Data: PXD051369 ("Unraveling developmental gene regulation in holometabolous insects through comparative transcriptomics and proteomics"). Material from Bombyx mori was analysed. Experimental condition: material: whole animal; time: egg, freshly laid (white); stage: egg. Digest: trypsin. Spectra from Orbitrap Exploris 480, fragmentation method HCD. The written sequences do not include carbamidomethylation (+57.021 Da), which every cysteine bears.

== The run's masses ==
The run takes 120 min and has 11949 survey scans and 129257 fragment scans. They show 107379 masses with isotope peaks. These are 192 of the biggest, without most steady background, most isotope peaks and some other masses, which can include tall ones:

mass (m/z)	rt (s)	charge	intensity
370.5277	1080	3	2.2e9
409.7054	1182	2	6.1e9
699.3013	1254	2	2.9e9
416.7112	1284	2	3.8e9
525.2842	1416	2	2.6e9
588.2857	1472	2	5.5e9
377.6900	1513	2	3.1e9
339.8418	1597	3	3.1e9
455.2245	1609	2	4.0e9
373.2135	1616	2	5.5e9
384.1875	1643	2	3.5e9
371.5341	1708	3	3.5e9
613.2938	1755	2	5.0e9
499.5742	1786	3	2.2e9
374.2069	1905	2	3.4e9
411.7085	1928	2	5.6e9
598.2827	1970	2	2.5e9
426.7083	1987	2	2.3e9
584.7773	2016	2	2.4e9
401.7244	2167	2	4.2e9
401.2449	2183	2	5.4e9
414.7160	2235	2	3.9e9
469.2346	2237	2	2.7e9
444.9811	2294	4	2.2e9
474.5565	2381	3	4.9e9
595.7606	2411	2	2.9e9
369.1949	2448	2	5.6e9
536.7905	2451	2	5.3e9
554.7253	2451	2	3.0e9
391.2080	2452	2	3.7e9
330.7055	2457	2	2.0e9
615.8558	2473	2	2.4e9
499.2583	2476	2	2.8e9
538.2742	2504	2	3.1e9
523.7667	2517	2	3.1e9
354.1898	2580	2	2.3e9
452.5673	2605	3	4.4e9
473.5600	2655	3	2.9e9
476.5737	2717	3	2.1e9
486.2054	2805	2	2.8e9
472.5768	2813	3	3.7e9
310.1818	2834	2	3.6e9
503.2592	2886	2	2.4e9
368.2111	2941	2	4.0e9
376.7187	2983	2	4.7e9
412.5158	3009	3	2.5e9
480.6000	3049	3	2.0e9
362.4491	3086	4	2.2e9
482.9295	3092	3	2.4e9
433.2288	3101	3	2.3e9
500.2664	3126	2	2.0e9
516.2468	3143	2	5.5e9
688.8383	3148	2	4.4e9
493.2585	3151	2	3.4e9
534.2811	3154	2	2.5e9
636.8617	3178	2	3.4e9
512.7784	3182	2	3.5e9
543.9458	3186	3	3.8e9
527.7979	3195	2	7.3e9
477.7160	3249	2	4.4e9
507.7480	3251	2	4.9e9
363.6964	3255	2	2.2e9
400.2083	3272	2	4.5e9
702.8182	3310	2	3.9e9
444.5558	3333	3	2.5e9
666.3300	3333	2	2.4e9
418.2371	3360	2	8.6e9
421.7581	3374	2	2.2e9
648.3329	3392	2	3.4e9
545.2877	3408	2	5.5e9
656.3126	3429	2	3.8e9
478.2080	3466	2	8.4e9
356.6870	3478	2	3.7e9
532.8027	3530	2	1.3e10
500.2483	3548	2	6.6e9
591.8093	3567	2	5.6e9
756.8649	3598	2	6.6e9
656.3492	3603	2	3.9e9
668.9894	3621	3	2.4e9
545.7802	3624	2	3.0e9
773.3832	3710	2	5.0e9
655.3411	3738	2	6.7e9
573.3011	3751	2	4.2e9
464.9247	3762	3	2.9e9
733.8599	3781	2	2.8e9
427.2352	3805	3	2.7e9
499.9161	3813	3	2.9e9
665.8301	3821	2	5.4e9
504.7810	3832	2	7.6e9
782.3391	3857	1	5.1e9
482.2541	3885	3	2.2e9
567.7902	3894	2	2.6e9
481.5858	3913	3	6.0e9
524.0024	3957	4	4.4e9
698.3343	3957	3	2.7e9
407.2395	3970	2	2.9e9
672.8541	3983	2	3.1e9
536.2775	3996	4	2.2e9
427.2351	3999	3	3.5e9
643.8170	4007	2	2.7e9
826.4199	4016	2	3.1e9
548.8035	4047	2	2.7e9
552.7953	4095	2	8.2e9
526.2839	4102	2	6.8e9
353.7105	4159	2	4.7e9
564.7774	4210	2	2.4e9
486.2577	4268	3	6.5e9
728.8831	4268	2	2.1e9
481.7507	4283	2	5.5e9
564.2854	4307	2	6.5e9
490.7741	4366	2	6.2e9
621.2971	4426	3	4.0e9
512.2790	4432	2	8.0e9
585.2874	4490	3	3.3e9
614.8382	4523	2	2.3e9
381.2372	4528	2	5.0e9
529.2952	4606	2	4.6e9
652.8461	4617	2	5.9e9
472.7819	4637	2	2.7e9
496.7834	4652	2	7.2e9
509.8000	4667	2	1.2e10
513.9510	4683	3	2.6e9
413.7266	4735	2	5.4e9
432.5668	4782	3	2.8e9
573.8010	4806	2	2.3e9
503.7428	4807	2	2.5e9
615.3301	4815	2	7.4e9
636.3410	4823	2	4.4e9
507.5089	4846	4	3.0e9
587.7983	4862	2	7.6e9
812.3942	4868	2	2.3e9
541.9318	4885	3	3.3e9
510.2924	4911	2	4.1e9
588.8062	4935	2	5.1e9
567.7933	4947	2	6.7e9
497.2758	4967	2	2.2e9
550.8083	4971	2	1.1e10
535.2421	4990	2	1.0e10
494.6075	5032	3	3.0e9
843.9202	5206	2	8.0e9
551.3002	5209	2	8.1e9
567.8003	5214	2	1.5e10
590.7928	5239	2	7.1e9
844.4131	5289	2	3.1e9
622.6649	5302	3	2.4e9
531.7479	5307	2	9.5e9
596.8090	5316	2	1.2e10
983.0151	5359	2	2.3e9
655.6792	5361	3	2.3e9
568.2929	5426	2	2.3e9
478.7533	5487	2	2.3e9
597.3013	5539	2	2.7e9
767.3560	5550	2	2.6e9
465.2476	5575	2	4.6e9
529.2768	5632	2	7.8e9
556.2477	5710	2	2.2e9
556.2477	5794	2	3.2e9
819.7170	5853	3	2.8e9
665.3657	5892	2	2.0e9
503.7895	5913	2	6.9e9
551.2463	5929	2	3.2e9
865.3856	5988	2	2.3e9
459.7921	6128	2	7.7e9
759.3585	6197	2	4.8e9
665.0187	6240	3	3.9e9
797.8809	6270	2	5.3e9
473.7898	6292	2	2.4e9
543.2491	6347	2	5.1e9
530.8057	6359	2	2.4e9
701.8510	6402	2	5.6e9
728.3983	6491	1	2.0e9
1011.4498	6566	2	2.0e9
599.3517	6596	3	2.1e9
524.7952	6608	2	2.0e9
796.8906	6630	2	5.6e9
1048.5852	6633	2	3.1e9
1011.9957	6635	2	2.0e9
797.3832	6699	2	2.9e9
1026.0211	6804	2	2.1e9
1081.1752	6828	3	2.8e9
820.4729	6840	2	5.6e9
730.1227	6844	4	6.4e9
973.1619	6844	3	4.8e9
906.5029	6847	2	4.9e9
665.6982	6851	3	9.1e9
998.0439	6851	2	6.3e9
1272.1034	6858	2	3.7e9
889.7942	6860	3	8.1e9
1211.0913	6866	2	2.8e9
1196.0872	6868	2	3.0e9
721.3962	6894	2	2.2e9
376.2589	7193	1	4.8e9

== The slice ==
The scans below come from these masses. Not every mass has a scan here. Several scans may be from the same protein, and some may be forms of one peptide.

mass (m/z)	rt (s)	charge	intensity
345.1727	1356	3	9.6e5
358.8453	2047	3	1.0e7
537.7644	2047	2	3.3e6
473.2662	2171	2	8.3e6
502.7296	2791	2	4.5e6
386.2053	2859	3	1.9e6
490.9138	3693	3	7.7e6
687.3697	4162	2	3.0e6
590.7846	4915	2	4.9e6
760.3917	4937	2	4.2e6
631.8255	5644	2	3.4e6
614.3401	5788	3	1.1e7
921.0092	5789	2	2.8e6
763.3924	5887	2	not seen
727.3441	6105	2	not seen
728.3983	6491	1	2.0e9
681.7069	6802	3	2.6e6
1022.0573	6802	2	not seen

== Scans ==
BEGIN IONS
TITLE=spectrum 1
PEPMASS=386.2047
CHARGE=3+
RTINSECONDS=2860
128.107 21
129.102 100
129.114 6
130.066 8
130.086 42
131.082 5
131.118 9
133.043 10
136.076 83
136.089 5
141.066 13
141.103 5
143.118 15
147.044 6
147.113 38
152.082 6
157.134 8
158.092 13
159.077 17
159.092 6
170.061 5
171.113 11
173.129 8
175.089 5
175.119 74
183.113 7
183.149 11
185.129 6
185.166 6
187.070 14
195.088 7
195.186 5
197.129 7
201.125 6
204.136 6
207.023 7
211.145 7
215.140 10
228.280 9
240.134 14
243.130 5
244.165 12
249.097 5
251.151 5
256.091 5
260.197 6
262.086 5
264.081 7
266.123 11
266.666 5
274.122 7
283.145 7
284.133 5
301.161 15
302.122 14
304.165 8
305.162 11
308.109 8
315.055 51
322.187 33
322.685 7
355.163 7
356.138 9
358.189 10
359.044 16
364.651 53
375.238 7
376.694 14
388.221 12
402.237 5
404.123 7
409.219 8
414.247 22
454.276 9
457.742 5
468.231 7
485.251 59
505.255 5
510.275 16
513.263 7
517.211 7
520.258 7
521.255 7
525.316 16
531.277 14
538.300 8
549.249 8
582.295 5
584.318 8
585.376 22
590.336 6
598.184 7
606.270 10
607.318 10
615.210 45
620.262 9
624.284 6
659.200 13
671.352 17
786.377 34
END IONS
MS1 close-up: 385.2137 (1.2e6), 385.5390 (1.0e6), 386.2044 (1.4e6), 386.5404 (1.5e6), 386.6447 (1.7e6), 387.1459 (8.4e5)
Leading candidate: IEKDSVYFR, probability 99%
From: p23-like protein (692504, Q5CCL6)
Interpreted peaks:
* 129.114 = imm R
* 136.076 = imm Y
* 158.092 = y1-NH3
* 175.119 = y1
* 215.140 = a2
* 243.130 = b2
* 305.162 = y2-NH3
* 322.187 = y2
* 457.742 = y7 2+
* 485.251 = y3
* 584.318 = y4
* 671.352 = y5
* 786.377 = y6

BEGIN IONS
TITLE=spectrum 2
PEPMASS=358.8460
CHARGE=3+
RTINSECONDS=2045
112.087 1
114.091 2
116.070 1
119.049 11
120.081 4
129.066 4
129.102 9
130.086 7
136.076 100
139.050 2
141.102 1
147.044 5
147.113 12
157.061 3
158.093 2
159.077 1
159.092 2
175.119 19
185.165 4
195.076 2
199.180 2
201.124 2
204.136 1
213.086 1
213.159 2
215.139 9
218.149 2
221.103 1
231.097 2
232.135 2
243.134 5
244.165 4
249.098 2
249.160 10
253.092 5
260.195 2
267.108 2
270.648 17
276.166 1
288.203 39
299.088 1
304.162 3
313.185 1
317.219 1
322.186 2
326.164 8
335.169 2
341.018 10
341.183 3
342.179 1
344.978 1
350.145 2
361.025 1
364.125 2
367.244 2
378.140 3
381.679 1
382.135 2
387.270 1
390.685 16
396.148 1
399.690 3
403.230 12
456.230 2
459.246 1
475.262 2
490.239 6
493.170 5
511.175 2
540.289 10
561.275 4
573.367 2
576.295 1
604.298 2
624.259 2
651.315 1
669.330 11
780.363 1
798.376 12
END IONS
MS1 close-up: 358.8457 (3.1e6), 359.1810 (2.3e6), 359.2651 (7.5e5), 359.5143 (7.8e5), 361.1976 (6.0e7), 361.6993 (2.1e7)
Leading candidate: YIEEHDIR, probability 99%
From: Prefoldin subunit 2 (101744616, A0A8R1WHI3)
Interpreted peaks:
* 112.087 = imm R-NH3
* 136.076 = imm Y
* 158.093 = y1-NH3
* 175.119 = y1
* 215.139 = int. IE-CO
* 243.134 = int. IE
* 249.098 = int. EH-H2O
* 249.160 = a2
* 253.092 = int. HD
* 267.108 = int. EH
* 270.648 = y4 2+
* 288.203 = y2
* 326.164 = y5-H2O 2+
* 335.169 = y5 2+
* 364.125 = int. EHD-H2O
* 382.135 = int. EHD
* 390.685 = y6-H2O 2+
* 399.690 = y6 2+
* 403.230 = y3
* 456.230 = y7 2+
* 511.175 = int. EEHD
* 540.289 = y4
* 651.315 = y5-H2O
* 669.330 = y5
* 780.363 = y6-H2O
* 798.376 = y6

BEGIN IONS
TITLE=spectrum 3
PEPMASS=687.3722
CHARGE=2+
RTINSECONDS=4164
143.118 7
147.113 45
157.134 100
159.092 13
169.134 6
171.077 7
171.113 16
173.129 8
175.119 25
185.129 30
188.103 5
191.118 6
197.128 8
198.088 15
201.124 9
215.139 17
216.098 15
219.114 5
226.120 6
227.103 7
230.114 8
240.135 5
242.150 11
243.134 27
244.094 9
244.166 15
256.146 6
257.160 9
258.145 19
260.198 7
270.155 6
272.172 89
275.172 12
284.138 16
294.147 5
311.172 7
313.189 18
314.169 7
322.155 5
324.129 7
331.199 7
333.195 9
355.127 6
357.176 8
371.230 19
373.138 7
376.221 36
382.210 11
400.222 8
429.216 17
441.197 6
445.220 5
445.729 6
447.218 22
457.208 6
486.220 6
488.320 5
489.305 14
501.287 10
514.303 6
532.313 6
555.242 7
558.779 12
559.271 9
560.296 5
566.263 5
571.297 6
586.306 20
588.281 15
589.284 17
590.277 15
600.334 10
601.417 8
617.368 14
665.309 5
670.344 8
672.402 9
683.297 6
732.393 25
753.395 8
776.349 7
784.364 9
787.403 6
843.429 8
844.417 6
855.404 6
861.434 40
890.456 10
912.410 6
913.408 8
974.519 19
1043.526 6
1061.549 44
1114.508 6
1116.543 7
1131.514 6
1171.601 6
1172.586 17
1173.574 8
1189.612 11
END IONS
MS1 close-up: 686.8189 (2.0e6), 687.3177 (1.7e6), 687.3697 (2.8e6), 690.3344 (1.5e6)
Leading candidate: AIQSLEDQLTQK, probability 90%
From: Prefoldin subunit 2 (101744616, A0A8R1WHI3)
Interpreted peaks:
* 147.113 = y1
* 157.134 = a2
* 185.129 = b2
* 257.160 = y2-H2O
* 258.145 = y2-NH3
* 275.172 = y2
* 313.189 = b3
* 355.127 = int. EDQ-H2O
* 357.176 = int. DQL
* 373.138 = int. EDQ
* 376.221 = y3
* 382.210 = b4-H2O
* 400.222 = b4
* 486.220 = int. LEDQ
* 489.305 = y4
* 586.306 = y10-H2O 2+
* 600.334 = y5-NH3
* 617.368 = y5
* 732.393 = y6
* 843.429 = y7-H2O
* 861.434 = y7
* 974.519 = y8
* 1061.549 = y9
* 1171.601 = y10-H2O
* 1172.586 = y10-NH3
* 1189.612 = y10

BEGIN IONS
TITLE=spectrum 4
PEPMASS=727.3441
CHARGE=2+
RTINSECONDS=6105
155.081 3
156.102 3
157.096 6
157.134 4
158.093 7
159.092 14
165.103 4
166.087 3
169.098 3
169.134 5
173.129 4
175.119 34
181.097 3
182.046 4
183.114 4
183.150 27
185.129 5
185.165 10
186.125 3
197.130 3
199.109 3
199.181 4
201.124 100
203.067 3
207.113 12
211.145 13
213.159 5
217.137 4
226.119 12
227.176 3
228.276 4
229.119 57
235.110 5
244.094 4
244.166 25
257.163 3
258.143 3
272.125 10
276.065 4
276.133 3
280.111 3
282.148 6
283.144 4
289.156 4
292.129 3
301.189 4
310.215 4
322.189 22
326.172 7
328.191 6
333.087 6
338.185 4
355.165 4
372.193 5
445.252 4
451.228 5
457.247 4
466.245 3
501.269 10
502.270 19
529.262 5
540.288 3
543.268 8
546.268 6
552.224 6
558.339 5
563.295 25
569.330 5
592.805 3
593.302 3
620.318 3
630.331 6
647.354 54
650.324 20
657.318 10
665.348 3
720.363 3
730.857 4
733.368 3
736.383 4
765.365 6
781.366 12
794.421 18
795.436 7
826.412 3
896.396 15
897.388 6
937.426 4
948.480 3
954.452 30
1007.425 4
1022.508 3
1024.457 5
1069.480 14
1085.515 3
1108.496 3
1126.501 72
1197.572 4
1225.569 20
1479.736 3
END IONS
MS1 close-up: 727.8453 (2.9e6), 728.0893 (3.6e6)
Leading candidate: DIVGDCFPVEFR, probability 75%
Interpreted peaks:
* 157.096 = int. VG
* 158.093 = y1-NH3
* 169.134 = int. PV-CO
* 175.119 = y1
* 185.165 = int. IV-CO
* 197.130 = int. PV
* 201.124 = a2
* 213.159 = int. IV
* 229.119 = b2
* 272.125 = int. VGD
* 276.065 = int. DC
* 322.189 = y2
* 326.172 = int. PVE
* 328.191 = b3
* 333.087 = int. GDC
* 451.228 = y3
* 630.331 = y5-NH3
* 647.354 = y5
* 794.421 = y6
* 937.426 = y7-NH3
* 954.452 = y7
* 1069.480 = y8
* 1108.496 = y9-H2O
* 1126.501 = y9
* 1225.569 = y10

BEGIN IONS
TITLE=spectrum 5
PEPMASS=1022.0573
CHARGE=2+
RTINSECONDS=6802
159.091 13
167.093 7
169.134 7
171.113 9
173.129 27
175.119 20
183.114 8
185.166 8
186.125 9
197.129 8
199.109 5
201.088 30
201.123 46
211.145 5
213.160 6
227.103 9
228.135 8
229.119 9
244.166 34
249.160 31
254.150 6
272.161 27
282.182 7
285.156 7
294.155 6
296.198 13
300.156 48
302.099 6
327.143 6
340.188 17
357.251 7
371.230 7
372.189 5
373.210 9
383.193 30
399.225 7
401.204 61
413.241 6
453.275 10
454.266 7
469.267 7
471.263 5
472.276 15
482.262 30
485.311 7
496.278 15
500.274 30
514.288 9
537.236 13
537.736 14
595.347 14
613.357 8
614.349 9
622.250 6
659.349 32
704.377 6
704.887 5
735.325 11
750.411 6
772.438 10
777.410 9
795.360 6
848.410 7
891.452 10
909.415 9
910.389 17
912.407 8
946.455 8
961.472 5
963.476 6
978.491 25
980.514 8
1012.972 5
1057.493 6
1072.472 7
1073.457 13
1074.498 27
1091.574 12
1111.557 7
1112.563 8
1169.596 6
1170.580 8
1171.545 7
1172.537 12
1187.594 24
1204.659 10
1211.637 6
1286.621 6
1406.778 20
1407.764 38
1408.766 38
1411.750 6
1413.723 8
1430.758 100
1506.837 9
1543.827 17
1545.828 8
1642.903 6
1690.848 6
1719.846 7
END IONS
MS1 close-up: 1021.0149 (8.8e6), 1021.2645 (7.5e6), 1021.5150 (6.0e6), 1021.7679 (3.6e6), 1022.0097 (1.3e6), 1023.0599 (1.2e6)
Leading candidate: TVAEVLPELISNYEQLPK, probability 99%
From: Prefoldin subunit 2 (101744616, A0A8R1WHI3)
Interpreted peaks:
* 173.129 = a2
* 183.114 = b2-H2O
* 201.123 = b2
* 244.166 = y2
* 254.150 = b3-H2O
* 272.161 = b3
* 300.156 = int. VAE
* 340.188 = int. LPE
* 357.251 = y3
* 373.210 = a4
* 383.193 = b4-H2O
* 399.225 = int. VAEV
* 401.204 = b4
* 413.241 = int. AEVL
* 453.275 = int. LPEL
* 472.276 = a5
* 482.262 = b5-H2O
* 485.311 = y4
* 500.274 = b5
* 595.347 = b6-H2O
* 613.357 = b6
* 614.349 = y5
* 777.410 = y6
* 891.452 = y7
* 961.472 = y8-NH3
* 978.491 = y8
* 1091.574 = y9
* 1204.659 = y10
* 1411.750 = b13-H2O
* 1413.723 = y12-NH3
* 1430.758 = y12
* 1543.827 = y13
* 1642.903 = y14

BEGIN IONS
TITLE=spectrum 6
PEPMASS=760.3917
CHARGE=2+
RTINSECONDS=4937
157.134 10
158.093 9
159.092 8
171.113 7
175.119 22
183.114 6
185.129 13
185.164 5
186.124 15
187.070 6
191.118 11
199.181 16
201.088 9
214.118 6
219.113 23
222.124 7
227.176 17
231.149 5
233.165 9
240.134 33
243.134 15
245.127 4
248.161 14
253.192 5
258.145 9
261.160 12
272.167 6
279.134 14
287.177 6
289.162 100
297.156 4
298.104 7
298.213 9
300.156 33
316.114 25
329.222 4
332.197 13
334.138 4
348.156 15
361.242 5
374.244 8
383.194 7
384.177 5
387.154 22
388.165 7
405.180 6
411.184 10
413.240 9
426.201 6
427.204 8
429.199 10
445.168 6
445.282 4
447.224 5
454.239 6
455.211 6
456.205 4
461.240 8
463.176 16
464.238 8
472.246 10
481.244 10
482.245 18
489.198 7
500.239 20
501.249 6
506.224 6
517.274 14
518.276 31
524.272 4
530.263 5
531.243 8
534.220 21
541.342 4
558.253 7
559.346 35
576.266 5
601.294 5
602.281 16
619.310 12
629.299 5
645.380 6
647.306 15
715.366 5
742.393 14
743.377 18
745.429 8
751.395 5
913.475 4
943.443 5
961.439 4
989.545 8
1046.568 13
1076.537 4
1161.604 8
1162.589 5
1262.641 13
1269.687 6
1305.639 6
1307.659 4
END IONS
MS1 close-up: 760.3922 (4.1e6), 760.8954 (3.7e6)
Leading candidate: EKTDGPFWPTLTK, probability 99%
From: p23-like protein (692504, Q5CCL6)
Interpreted peaks:
* 159.092 = imm W
* 240.134 = b2-H2O
* 248.161 = y2
* 258.145 = b2
* 361.242 = y3
* 456.205 = b4-H2O
* 531.243 = b5
* 541.342 = y5-H2O
* 559.346 = y5
* 745.429 = y6
* 751.395 = p-H2O 2+
* 943.443 = b8-H2O
* 961.439 = b8
* 989.545 = y8
* 1046.568 = y9
* 1161.604 = y10
* 1262.641 = y11

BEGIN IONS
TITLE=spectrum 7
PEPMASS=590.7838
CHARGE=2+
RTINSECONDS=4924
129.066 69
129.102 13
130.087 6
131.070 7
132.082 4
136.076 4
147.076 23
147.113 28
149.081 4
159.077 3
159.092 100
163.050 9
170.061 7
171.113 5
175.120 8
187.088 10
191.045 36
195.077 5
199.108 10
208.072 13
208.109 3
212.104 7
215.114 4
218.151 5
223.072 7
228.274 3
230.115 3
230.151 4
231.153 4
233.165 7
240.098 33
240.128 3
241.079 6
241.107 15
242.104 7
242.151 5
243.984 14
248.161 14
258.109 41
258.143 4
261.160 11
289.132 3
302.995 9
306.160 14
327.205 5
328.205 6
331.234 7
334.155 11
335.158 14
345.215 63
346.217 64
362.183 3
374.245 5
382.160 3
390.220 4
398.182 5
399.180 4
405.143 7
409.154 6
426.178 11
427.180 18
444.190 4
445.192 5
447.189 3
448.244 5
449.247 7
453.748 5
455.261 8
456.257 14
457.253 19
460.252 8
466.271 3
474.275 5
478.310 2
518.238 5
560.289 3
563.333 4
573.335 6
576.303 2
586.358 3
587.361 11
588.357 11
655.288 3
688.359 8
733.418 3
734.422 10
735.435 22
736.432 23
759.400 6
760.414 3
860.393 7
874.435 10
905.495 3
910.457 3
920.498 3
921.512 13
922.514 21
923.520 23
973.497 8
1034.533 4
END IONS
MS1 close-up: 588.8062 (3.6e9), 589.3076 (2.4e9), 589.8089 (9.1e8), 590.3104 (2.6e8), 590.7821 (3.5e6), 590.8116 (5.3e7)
Leading candidate: none found

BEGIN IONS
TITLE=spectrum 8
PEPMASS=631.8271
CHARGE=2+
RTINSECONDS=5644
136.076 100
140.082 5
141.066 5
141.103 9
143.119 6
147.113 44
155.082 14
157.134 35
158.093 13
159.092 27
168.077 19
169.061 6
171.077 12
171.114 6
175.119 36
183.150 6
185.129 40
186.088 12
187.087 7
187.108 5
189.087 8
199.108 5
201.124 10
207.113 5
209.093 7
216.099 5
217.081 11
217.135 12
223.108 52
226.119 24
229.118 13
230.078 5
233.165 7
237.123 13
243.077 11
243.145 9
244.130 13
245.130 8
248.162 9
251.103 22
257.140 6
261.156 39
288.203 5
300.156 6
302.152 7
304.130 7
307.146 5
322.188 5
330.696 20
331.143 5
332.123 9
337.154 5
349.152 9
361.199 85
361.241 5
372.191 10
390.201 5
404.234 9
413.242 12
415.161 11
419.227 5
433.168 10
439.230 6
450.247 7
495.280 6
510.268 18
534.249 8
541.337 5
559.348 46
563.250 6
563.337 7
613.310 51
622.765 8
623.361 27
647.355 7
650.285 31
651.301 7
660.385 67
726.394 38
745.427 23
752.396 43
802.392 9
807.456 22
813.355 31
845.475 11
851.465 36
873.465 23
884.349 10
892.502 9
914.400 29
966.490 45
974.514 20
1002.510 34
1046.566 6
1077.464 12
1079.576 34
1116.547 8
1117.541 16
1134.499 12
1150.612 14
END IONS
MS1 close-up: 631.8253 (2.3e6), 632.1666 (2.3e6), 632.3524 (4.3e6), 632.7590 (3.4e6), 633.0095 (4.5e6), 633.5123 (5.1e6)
Against scan 6, the neutral mass is about 257.13 Da lighter. Recurring here: that scan's y2, y3, y5, y6 and y9.
Leading candidate: TDGPFWPTLTK, probability 90%
From: p23-like protein (692504, Q5CCL6)
Interpreted peaks:
* 147.113 = y1
* 159.092 = imm W
* 189.087 = a2
* 217.081 = b2
* 248.162 = y2
* 361.241 = y3
* 495.280 = y8 2+
* 541.337 = y5-H2O
* 559.348 = y5
* 745.427 = y6
* 892.502 = y7
* 1046.566 = y9
* 1116.547 = b10
Probable second peptide in the scan: LALDVEIATYR (2+, m/z 632.35): y1 175.119, b2 185.129, b4 413.242, y3 439.230, y4 510.268, y6 752.396, y7 851.465, y8 966.490, y9 1079.576, y10 1150.612

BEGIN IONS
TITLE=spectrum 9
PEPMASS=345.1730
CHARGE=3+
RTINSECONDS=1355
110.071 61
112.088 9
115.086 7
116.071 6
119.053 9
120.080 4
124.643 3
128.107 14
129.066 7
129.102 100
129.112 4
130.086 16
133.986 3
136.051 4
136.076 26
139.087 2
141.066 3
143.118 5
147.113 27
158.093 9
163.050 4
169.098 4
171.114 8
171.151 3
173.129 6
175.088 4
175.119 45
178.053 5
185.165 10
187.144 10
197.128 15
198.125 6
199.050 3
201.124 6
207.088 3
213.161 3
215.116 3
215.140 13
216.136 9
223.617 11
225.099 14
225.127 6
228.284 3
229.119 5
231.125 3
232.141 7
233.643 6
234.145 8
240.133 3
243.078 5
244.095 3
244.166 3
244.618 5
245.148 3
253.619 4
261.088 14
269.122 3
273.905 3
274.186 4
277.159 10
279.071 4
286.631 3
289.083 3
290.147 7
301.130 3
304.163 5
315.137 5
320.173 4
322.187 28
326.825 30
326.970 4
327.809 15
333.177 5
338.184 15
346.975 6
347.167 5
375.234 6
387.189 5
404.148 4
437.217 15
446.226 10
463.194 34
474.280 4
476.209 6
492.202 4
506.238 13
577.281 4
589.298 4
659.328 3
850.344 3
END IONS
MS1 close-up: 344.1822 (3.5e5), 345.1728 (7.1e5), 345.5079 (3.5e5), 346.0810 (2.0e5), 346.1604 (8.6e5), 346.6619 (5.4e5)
Leading candidate: unknown

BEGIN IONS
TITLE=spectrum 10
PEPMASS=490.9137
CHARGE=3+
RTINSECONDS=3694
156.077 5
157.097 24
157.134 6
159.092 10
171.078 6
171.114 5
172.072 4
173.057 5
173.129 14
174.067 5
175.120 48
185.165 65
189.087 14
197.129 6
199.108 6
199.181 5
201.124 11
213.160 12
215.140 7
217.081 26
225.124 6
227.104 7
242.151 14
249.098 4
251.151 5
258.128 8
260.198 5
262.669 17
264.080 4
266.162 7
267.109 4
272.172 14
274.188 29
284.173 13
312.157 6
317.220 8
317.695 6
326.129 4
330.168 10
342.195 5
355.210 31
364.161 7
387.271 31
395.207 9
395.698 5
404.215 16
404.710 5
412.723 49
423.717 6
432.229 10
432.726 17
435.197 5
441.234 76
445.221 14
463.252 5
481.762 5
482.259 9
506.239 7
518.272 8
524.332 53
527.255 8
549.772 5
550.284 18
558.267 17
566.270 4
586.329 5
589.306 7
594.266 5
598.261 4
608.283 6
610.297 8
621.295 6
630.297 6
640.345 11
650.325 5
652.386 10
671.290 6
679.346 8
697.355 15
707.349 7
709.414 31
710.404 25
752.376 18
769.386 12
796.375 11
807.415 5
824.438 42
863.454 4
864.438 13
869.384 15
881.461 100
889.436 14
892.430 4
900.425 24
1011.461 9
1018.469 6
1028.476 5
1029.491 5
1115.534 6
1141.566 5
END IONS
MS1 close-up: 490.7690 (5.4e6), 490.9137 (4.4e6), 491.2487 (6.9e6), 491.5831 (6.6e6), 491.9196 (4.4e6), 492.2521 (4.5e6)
Leading candidate: ISELQMELNEHK, probability 90%
From: Prefoldin subunit 2 (101744616, A0A8R1WHI3)
Interpreted peaks:
* 173.129 = a2
* 201.124 = b2
* 266.162 = y2-H2O
* 284.173 = y2
* 312.157 = b3-H2O
* 330.168 = b3
* 395.207 = y3-H2O
* 506.239 = y8-NH3 2+
* 527.255 = y4
* 640.345 = y5
* 769.386 = y6
* 900.425 = y7
* 1011.461 = y8-NH3
* 1028.476 = y8
* 1141.566 = y9

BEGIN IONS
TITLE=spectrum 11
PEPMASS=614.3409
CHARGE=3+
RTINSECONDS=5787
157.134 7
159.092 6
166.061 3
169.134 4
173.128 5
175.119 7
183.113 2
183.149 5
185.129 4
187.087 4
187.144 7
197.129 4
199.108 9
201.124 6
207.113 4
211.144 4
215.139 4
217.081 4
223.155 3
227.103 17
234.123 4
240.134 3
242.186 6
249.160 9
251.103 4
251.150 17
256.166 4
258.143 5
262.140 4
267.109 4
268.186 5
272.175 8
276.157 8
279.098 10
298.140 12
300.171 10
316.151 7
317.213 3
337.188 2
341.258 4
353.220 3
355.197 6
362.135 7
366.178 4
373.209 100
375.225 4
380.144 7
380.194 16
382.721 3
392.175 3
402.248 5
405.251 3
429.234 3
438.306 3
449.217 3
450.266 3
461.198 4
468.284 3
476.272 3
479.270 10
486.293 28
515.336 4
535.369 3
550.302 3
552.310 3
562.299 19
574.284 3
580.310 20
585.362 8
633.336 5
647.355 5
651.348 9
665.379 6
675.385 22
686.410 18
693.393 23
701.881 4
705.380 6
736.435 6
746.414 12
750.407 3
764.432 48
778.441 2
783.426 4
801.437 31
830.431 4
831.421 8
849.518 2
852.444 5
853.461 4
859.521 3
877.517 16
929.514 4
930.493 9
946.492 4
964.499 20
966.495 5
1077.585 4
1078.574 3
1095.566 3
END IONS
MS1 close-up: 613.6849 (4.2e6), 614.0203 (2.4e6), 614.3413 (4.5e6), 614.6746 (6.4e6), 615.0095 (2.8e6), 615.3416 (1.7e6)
Leading candidate: LHEVTIALYDTVLPEK, probability 99%
From: p23-like protein (692504, Q5CCL6)
Interpreted peaks:
* 157.134 = int. IA-CO
* 173.128 = int. VT-CO
* 183.113 = int. VT-H2O
* 183.149 = int. LP-CO
* 185.129 = int. IA
* 187.144 = int. TI-CO
* 197.129 = int. TI-H2O
* 199.108 = int. PE-CO
* 201.124 = int. VT
* 211.144 = int. LP
* 215.139 = int. TI
* 217.081 = int. DT
* 223.155 = a2
* 227.103 = int. PE
* 240.134 = b4 2+
* 251.103 = int. YD-CO
* 251.150 = b2
* 258.143 = y2-H2O
* 267.109 = int. HE
* 276.157 = y2
* 279.098 = int. YD
* 298.140 = int. DTV-H2O
* 316.151 = int. DTV
* 355.197 = y3-H2O
* 362.135 = int. YDT-H2O
* 366.178 = int. HEV
* 373.209 = y3
* 380.144 = int. YDT
* 380.194 = b3
* 382.721 = b7 2+
* 429.234 = int. DTVL
* 468.284 = y4-H2O
* 486.293 = y4
* 562.299 = b5-H2O
* 580.310 = b5
* 585.362 = y5
* 675.385 = b6-H2O
* 686.410 = y6
* 693.393 = b6
* 736.435 = a7
* 746.414 = b7-H2O
* 764.432 = b7
* 801.437 = y7
* 849.518 = a8
* 877.517 = b8
* 946.492 = y8-H2O
* 964.499 = y8
* 1077.585 = y9
Probable second peptide in the scan: LKVPPPINQFTQTLDK (3+, m/z 613.69): b2 242.186, y2 262.140, b3 341.258, y3 375.225, b4 438.306, y4 476.272, y6 705.380, y7 852.444

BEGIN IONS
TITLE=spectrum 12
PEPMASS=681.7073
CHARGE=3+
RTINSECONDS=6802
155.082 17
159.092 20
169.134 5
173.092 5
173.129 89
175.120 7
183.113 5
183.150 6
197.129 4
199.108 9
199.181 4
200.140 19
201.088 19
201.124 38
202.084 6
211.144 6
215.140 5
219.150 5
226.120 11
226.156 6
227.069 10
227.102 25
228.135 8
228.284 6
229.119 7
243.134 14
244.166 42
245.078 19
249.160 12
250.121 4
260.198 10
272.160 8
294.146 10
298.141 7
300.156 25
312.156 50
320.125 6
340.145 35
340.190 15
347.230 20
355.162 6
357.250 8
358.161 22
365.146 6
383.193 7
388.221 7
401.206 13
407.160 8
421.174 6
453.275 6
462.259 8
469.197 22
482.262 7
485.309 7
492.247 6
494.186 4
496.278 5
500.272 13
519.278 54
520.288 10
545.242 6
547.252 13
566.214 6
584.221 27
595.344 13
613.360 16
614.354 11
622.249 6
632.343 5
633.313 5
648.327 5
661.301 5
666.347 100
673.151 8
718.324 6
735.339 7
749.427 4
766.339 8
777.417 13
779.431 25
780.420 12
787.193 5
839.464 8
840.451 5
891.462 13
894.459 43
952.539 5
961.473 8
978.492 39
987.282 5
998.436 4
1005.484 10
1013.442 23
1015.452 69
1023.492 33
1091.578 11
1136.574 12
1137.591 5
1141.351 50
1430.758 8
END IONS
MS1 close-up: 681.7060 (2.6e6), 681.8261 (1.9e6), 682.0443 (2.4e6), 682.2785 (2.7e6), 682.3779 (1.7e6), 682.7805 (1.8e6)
The same neutral mass as scan 5, at another charge and at about the same time. The peaks in common include scan 5's y3, y4, y5, y6, y7, y8, y9 and y12.
Leading candidate: TVAEVLPELISNYEQLPK, probability 99%
From: Prefoldin subunit 2 (101744616, A0A8R1WHI3)
Interpreted peaks:
* 173.129 = a2
* 183.113 = b2-H2O
* 201.124 = b2
* 226.156 = y2-H2O
* 244.166 = y2
* 272.160 = b3
* 300.156 = int. VAE
* 340.190 = int. LPE
* 357.250 = y3
* 365.146 = int. SNY
* 383.193 = b4-H2O
* 401.206 = b4
* 407.160 = int. NYE
* 421.174 = int. YEQ
* 453.275 = int. LPEL
* 482.262 = b5-H2O
* 485.309 = y4
* 494.186 = int. SNYE
* 500.272 = b5
* 595.344 = b6-H2O
* 613.360 = b6
* 614.354 = y5
* 777.417 = y6
* 839.464 = b8
* 891.462 = y7
* 952.539 = b9
* 961.473 = y8-NH3
* 978.492 = y8
* 1091.578 = y9
* 1430.758 = y12

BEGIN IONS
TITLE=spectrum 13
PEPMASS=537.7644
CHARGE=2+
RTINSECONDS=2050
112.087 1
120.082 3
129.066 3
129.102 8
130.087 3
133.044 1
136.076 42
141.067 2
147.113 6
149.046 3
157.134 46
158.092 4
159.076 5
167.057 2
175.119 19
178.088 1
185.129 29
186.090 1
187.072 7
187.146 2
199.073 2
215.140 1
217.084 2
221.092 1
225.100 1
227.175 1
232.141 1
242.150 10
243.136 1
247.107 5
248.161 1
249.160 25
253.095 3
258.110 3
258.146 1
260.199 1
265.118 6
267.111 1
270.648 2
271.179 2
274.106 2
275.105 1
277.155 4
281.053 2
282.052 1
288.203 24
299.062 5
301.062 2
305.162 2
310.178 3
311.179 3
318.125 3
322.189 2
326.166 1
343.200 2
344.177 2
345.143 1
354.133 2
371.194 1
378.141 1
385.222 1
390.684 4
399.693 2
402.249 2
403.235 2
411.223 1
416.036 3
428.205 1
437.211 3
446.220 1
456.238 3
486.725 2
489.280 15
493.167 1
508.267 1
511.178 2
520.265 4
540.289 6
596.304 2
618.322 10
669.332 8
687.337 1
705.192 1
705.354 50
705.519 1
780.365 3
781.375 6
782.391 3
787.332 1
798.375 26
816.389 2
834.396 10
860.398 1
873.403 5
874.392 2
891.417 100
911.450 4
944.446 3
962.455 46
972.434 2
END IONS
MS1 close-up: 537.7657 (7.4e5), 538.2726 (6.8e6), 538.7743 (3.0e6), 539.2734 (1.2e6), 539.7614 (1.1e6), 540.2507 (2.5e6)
The same neutral mass as scan 2, in a different charge state and at about the same time. Shared peaks include that scan's y1, y2, y3, y4, y4 2+, y5, y6 and y6 2+.
Leading candidate: YIEEHDIR, probability 99%
From: Prefoldin subunit 2 (101744616, A0A8R1WHI3)
Interpreted peaks:
* 112.087 = imm R-NH3
* 136.076 = imm Y
* 158.092 = y1-NH3
* 175.119 = y1
* 249.160 = a2
* 270.648 = y4 2+
* 271.179 = y2-NH3
* 277.155 = b2
* 288.203 = y2
* 326.166 = y5-H2O 2+
* 385.222 = y3-H2O
* 390.684 = y6-H2O 2+
* 399.693 = y6 2+
* 403.235 = y3
* 511.178 = int. EEHD
* 540.289 = y4
* 669.332 = y5
* 780.365 = y6-H2O
* 787.332 = b6
* 798.375 = y6
Probable second peptide in the scan: LAGESESNLR (2+, m/z 538.27): b2 185.129, b3 242.150, b4 371.194, y3 402.249, y4 489.280, y5 618.322, y6 705.354, y7 834.396, y8 891.417, y9 962.455

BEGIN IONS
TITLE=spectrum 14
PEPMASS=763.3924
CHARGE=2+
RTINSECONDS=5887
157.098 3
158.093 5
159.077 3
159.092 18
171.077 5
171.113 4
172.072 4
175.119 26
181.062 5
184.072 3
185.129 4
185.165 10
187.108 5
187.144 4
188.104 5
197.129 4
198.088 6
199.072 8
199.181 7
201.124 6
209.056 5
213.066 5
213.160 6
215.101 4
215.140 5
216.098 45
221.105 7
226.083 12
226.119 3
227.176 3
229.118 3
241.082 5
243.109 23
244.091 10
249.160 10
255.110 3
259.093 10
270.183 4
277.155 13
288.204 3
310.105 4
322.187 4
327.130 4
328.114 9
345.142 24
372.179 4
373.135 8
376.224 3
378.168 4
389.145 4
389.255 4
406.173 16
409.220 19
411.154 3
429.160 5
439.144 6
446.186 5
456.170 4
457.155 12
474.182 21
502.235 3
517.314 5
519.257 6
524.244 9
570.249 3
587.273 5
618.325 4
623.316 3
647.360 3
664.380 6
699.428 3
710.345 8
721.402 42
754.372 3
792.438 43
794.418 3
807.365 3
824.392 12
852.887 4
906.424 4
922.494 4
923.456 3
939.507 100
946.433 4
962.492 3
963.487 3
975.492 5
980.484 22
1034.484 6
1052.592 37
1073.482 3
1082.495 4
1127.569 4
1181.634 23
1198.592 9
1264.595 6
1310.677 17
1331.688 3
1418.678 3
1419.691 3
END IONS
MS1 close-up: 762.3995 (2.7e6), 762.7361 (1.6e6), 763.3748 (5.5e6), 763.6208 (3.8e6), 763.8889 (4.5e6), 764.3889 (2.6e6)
Leading candidate: TNEEIFAGFQTLR, probability 90%
From: Prefoldin subunit 2 (101744616, A0A8R1WHI3)
Interpreted peaks:
* 158.093 = y1-NH3
* 175.119 = y1
* 187.144 = int. TL-CO
* 188.104 = a2
* 197.129 = int. TL-H2O
* 198.088 = b2-H2O
* 199.072 = b2-NH3
* 215.140 = int. TL
* 216.098 = b2
* 241.082 = int. EE-H2O
* 259.093 = int. EE
* 288.204 = y2
* 327.130 = b3-H2O
* 328.114 = b3-NH3
* 345.142 = b3
* 372.179 = int. EEI
* 373.135 = int. NEE
* 389.255 = y3
* 446.186 = a4
* 456.170 = b4-H2O
* 457.155 = b4-NH3
* 474.182 = b4
* 517.314 = y4
* 587.273 = b5
* 647.360 = y5-NH3
* 664.380 = y5
* 721.402 = y6
* 792.438 = y7
* 939.507 = y8
* 1052.592 = y9
* 1181.634 = y10
* 1310.677 = y11

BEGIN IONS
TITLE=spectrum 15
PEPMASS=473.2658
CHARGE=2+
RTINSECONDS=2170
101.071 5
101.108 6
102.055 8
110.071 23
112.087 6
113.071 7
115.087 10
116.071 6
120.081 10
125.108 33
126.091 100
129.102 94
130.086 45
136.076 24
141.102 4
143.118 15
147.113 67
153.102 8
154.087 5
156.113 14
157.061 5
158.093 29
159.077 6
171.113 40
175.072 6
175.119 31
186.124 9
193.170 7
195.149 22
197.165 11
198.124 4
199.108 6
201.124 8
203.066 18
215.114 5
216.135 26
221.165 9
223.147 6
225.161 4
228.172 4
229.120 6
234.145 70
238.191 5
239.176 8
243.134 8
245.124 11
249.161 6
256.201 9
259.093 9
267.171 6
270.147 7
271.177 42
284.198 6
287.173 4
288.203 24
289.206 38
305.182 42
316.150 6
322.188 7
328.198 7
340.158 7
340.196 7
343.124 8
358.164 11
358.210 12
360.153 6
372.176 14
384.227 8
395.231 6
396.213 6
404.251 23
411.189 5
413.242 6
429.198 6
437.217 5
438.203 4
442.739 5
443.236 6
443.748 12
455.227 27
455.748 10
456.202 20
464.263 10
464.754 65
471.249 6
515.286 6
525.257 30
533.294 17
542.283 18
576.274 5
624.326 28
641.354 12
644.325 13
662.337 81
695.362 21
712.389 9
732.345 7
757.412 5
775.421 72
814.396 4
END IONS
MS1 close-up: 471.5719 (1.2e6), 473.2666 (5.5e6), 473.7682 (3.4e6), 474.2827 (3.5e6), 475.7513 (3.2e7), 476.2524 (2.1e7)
Leading candidate: AVLEEKEK, probability 99%
From: Kinesin motor domain-containing protein (A0A8R2M0H7)
Interpreted peaks:
* 101.108 = imm K
* 102.055 = imm E
* 129.102 = y1-H2O
* 130.086 = y1-NH3
* 143.118 = a2
* 147.113 = y1
* 153.102 = b2-H2O
* 171.113 = b2
* 256.201 = a3
* 284.198 = b3
* 372.176 = int. LEE
* 395.231 = b4-H2O
* 404.251 = y3
* 413.242 = b4
* 464.263 = p-H2O 2+
* 464.754 = p-NH3 2+
* 471.249 = int. VLEE
* 515.286 = y4-H2O
* 533.294 = y4
* 542.283 = b5
* 644.325 = y5-H2O
* 662.337 = y5
* 757.412 = y6-H2O
* 775.421 = y6

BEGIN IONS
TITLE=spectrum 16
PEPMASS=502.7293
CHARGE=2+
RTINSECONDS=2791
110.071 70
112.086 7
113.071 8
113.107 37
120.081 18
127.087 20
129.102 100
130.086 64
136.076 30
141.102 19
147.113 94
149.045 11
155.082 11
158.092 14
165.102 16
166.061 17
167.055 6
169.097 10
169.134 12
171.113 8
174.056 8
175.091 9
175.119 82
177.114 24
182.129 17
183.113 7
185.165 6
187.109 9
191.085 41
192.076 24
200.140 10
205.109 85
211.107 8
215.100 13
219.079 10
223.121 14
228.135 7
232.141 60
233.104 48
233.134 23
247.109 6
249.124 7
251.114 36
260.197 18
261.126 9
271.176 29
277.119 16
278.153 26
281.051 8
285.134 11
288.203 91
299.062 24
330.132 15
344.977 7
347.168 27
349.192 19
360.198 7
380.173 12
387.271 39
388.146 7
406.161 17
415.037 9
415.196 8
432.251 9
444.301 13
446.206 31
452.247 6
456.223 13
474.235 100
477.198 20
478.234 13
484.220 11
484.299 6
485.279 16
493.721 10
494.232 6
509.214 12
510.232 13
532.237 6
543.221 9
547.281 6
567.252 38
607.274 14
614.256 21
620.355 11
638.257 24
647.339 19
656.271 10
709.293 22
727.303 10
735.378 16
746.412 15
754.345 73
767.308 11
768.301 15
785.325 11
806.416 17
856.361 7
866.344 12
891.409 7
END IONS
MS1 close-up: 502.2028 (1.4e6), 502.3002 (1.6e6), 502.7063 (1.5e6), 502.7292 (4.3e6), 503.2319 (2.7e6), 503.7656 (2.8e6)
Leading candidate: no reliable match

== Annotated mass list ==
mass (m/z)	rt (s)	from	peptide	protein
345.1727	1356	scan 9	not assigned	-
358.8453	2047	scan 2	YIEEHDIR	Prefoldin subunit 2 (A0A8R1WHI3)
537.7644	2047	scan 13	YIEEHDIR	Prefoldin subunit 2 (A0A8R1WHI3)
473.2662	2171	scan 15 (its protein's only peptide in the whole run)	AVLEEKEK	Kinesin motor domain-containing protein (A0A8R2M0H7) (rests on one peptide)
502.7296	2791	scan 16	not assigned	-
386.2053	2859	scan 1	IEKDSVYFR	p23-like protein (Q5CCL6)
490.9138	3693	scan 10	ISELQMELNEHK	Prefoldin subunit 2 (A0A8R1WHI3)
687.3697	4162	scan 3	AIQSLEDQLTQK	Prefoldin subunit 2 (A0A8R1WHI3)
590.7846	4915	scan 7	not assigned	-
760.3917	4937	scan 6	EKTDGPFWPTLTK	p23-like protein (Q5CCL6)
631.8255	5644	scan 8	TDGPFWPTLTK	p23-like protein (Q5CCL6)
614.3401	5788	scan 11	LHEVTIALYDTVLPEK	p23-like protein (Q5CCL6)
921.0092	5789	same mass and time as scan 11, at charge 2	LHEVTIALYDTVLPEK	p23-like protein (Q5CCL6)
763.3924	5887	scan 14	TNEEIFAGFQTLR	Prefoldin subunit 2 (A0A8R1WHI3)
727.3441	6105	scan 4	DIVGDCFPVEFR (uncertain)	-
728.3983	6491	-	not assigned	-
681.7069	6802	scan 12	TVAEVLPELISNYEQLPK	Prefoldin subunit 2 (A0A8R1WHI3)
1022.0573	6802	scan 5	TVAEVLPELISNYEQLPK	Prefoldin subunit 2 (A0A8R1WHI3)

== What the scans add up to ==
- Scans 1, 6, 8 and 11: 4 peptides of p23-like protein (692504, Q5CCL6). These scans cover residues 35-43, 52-67 and 84-96 of its 164 residues.
- Scans 2, 3, 5, 10, 12, 13 and 14: 5 peptides of Prefoldin subunit 2 (101744616, A0A8R1WHI3). These scans cover residues 12-24, 34-45, 72-101 and 108-115 of its 143 residues.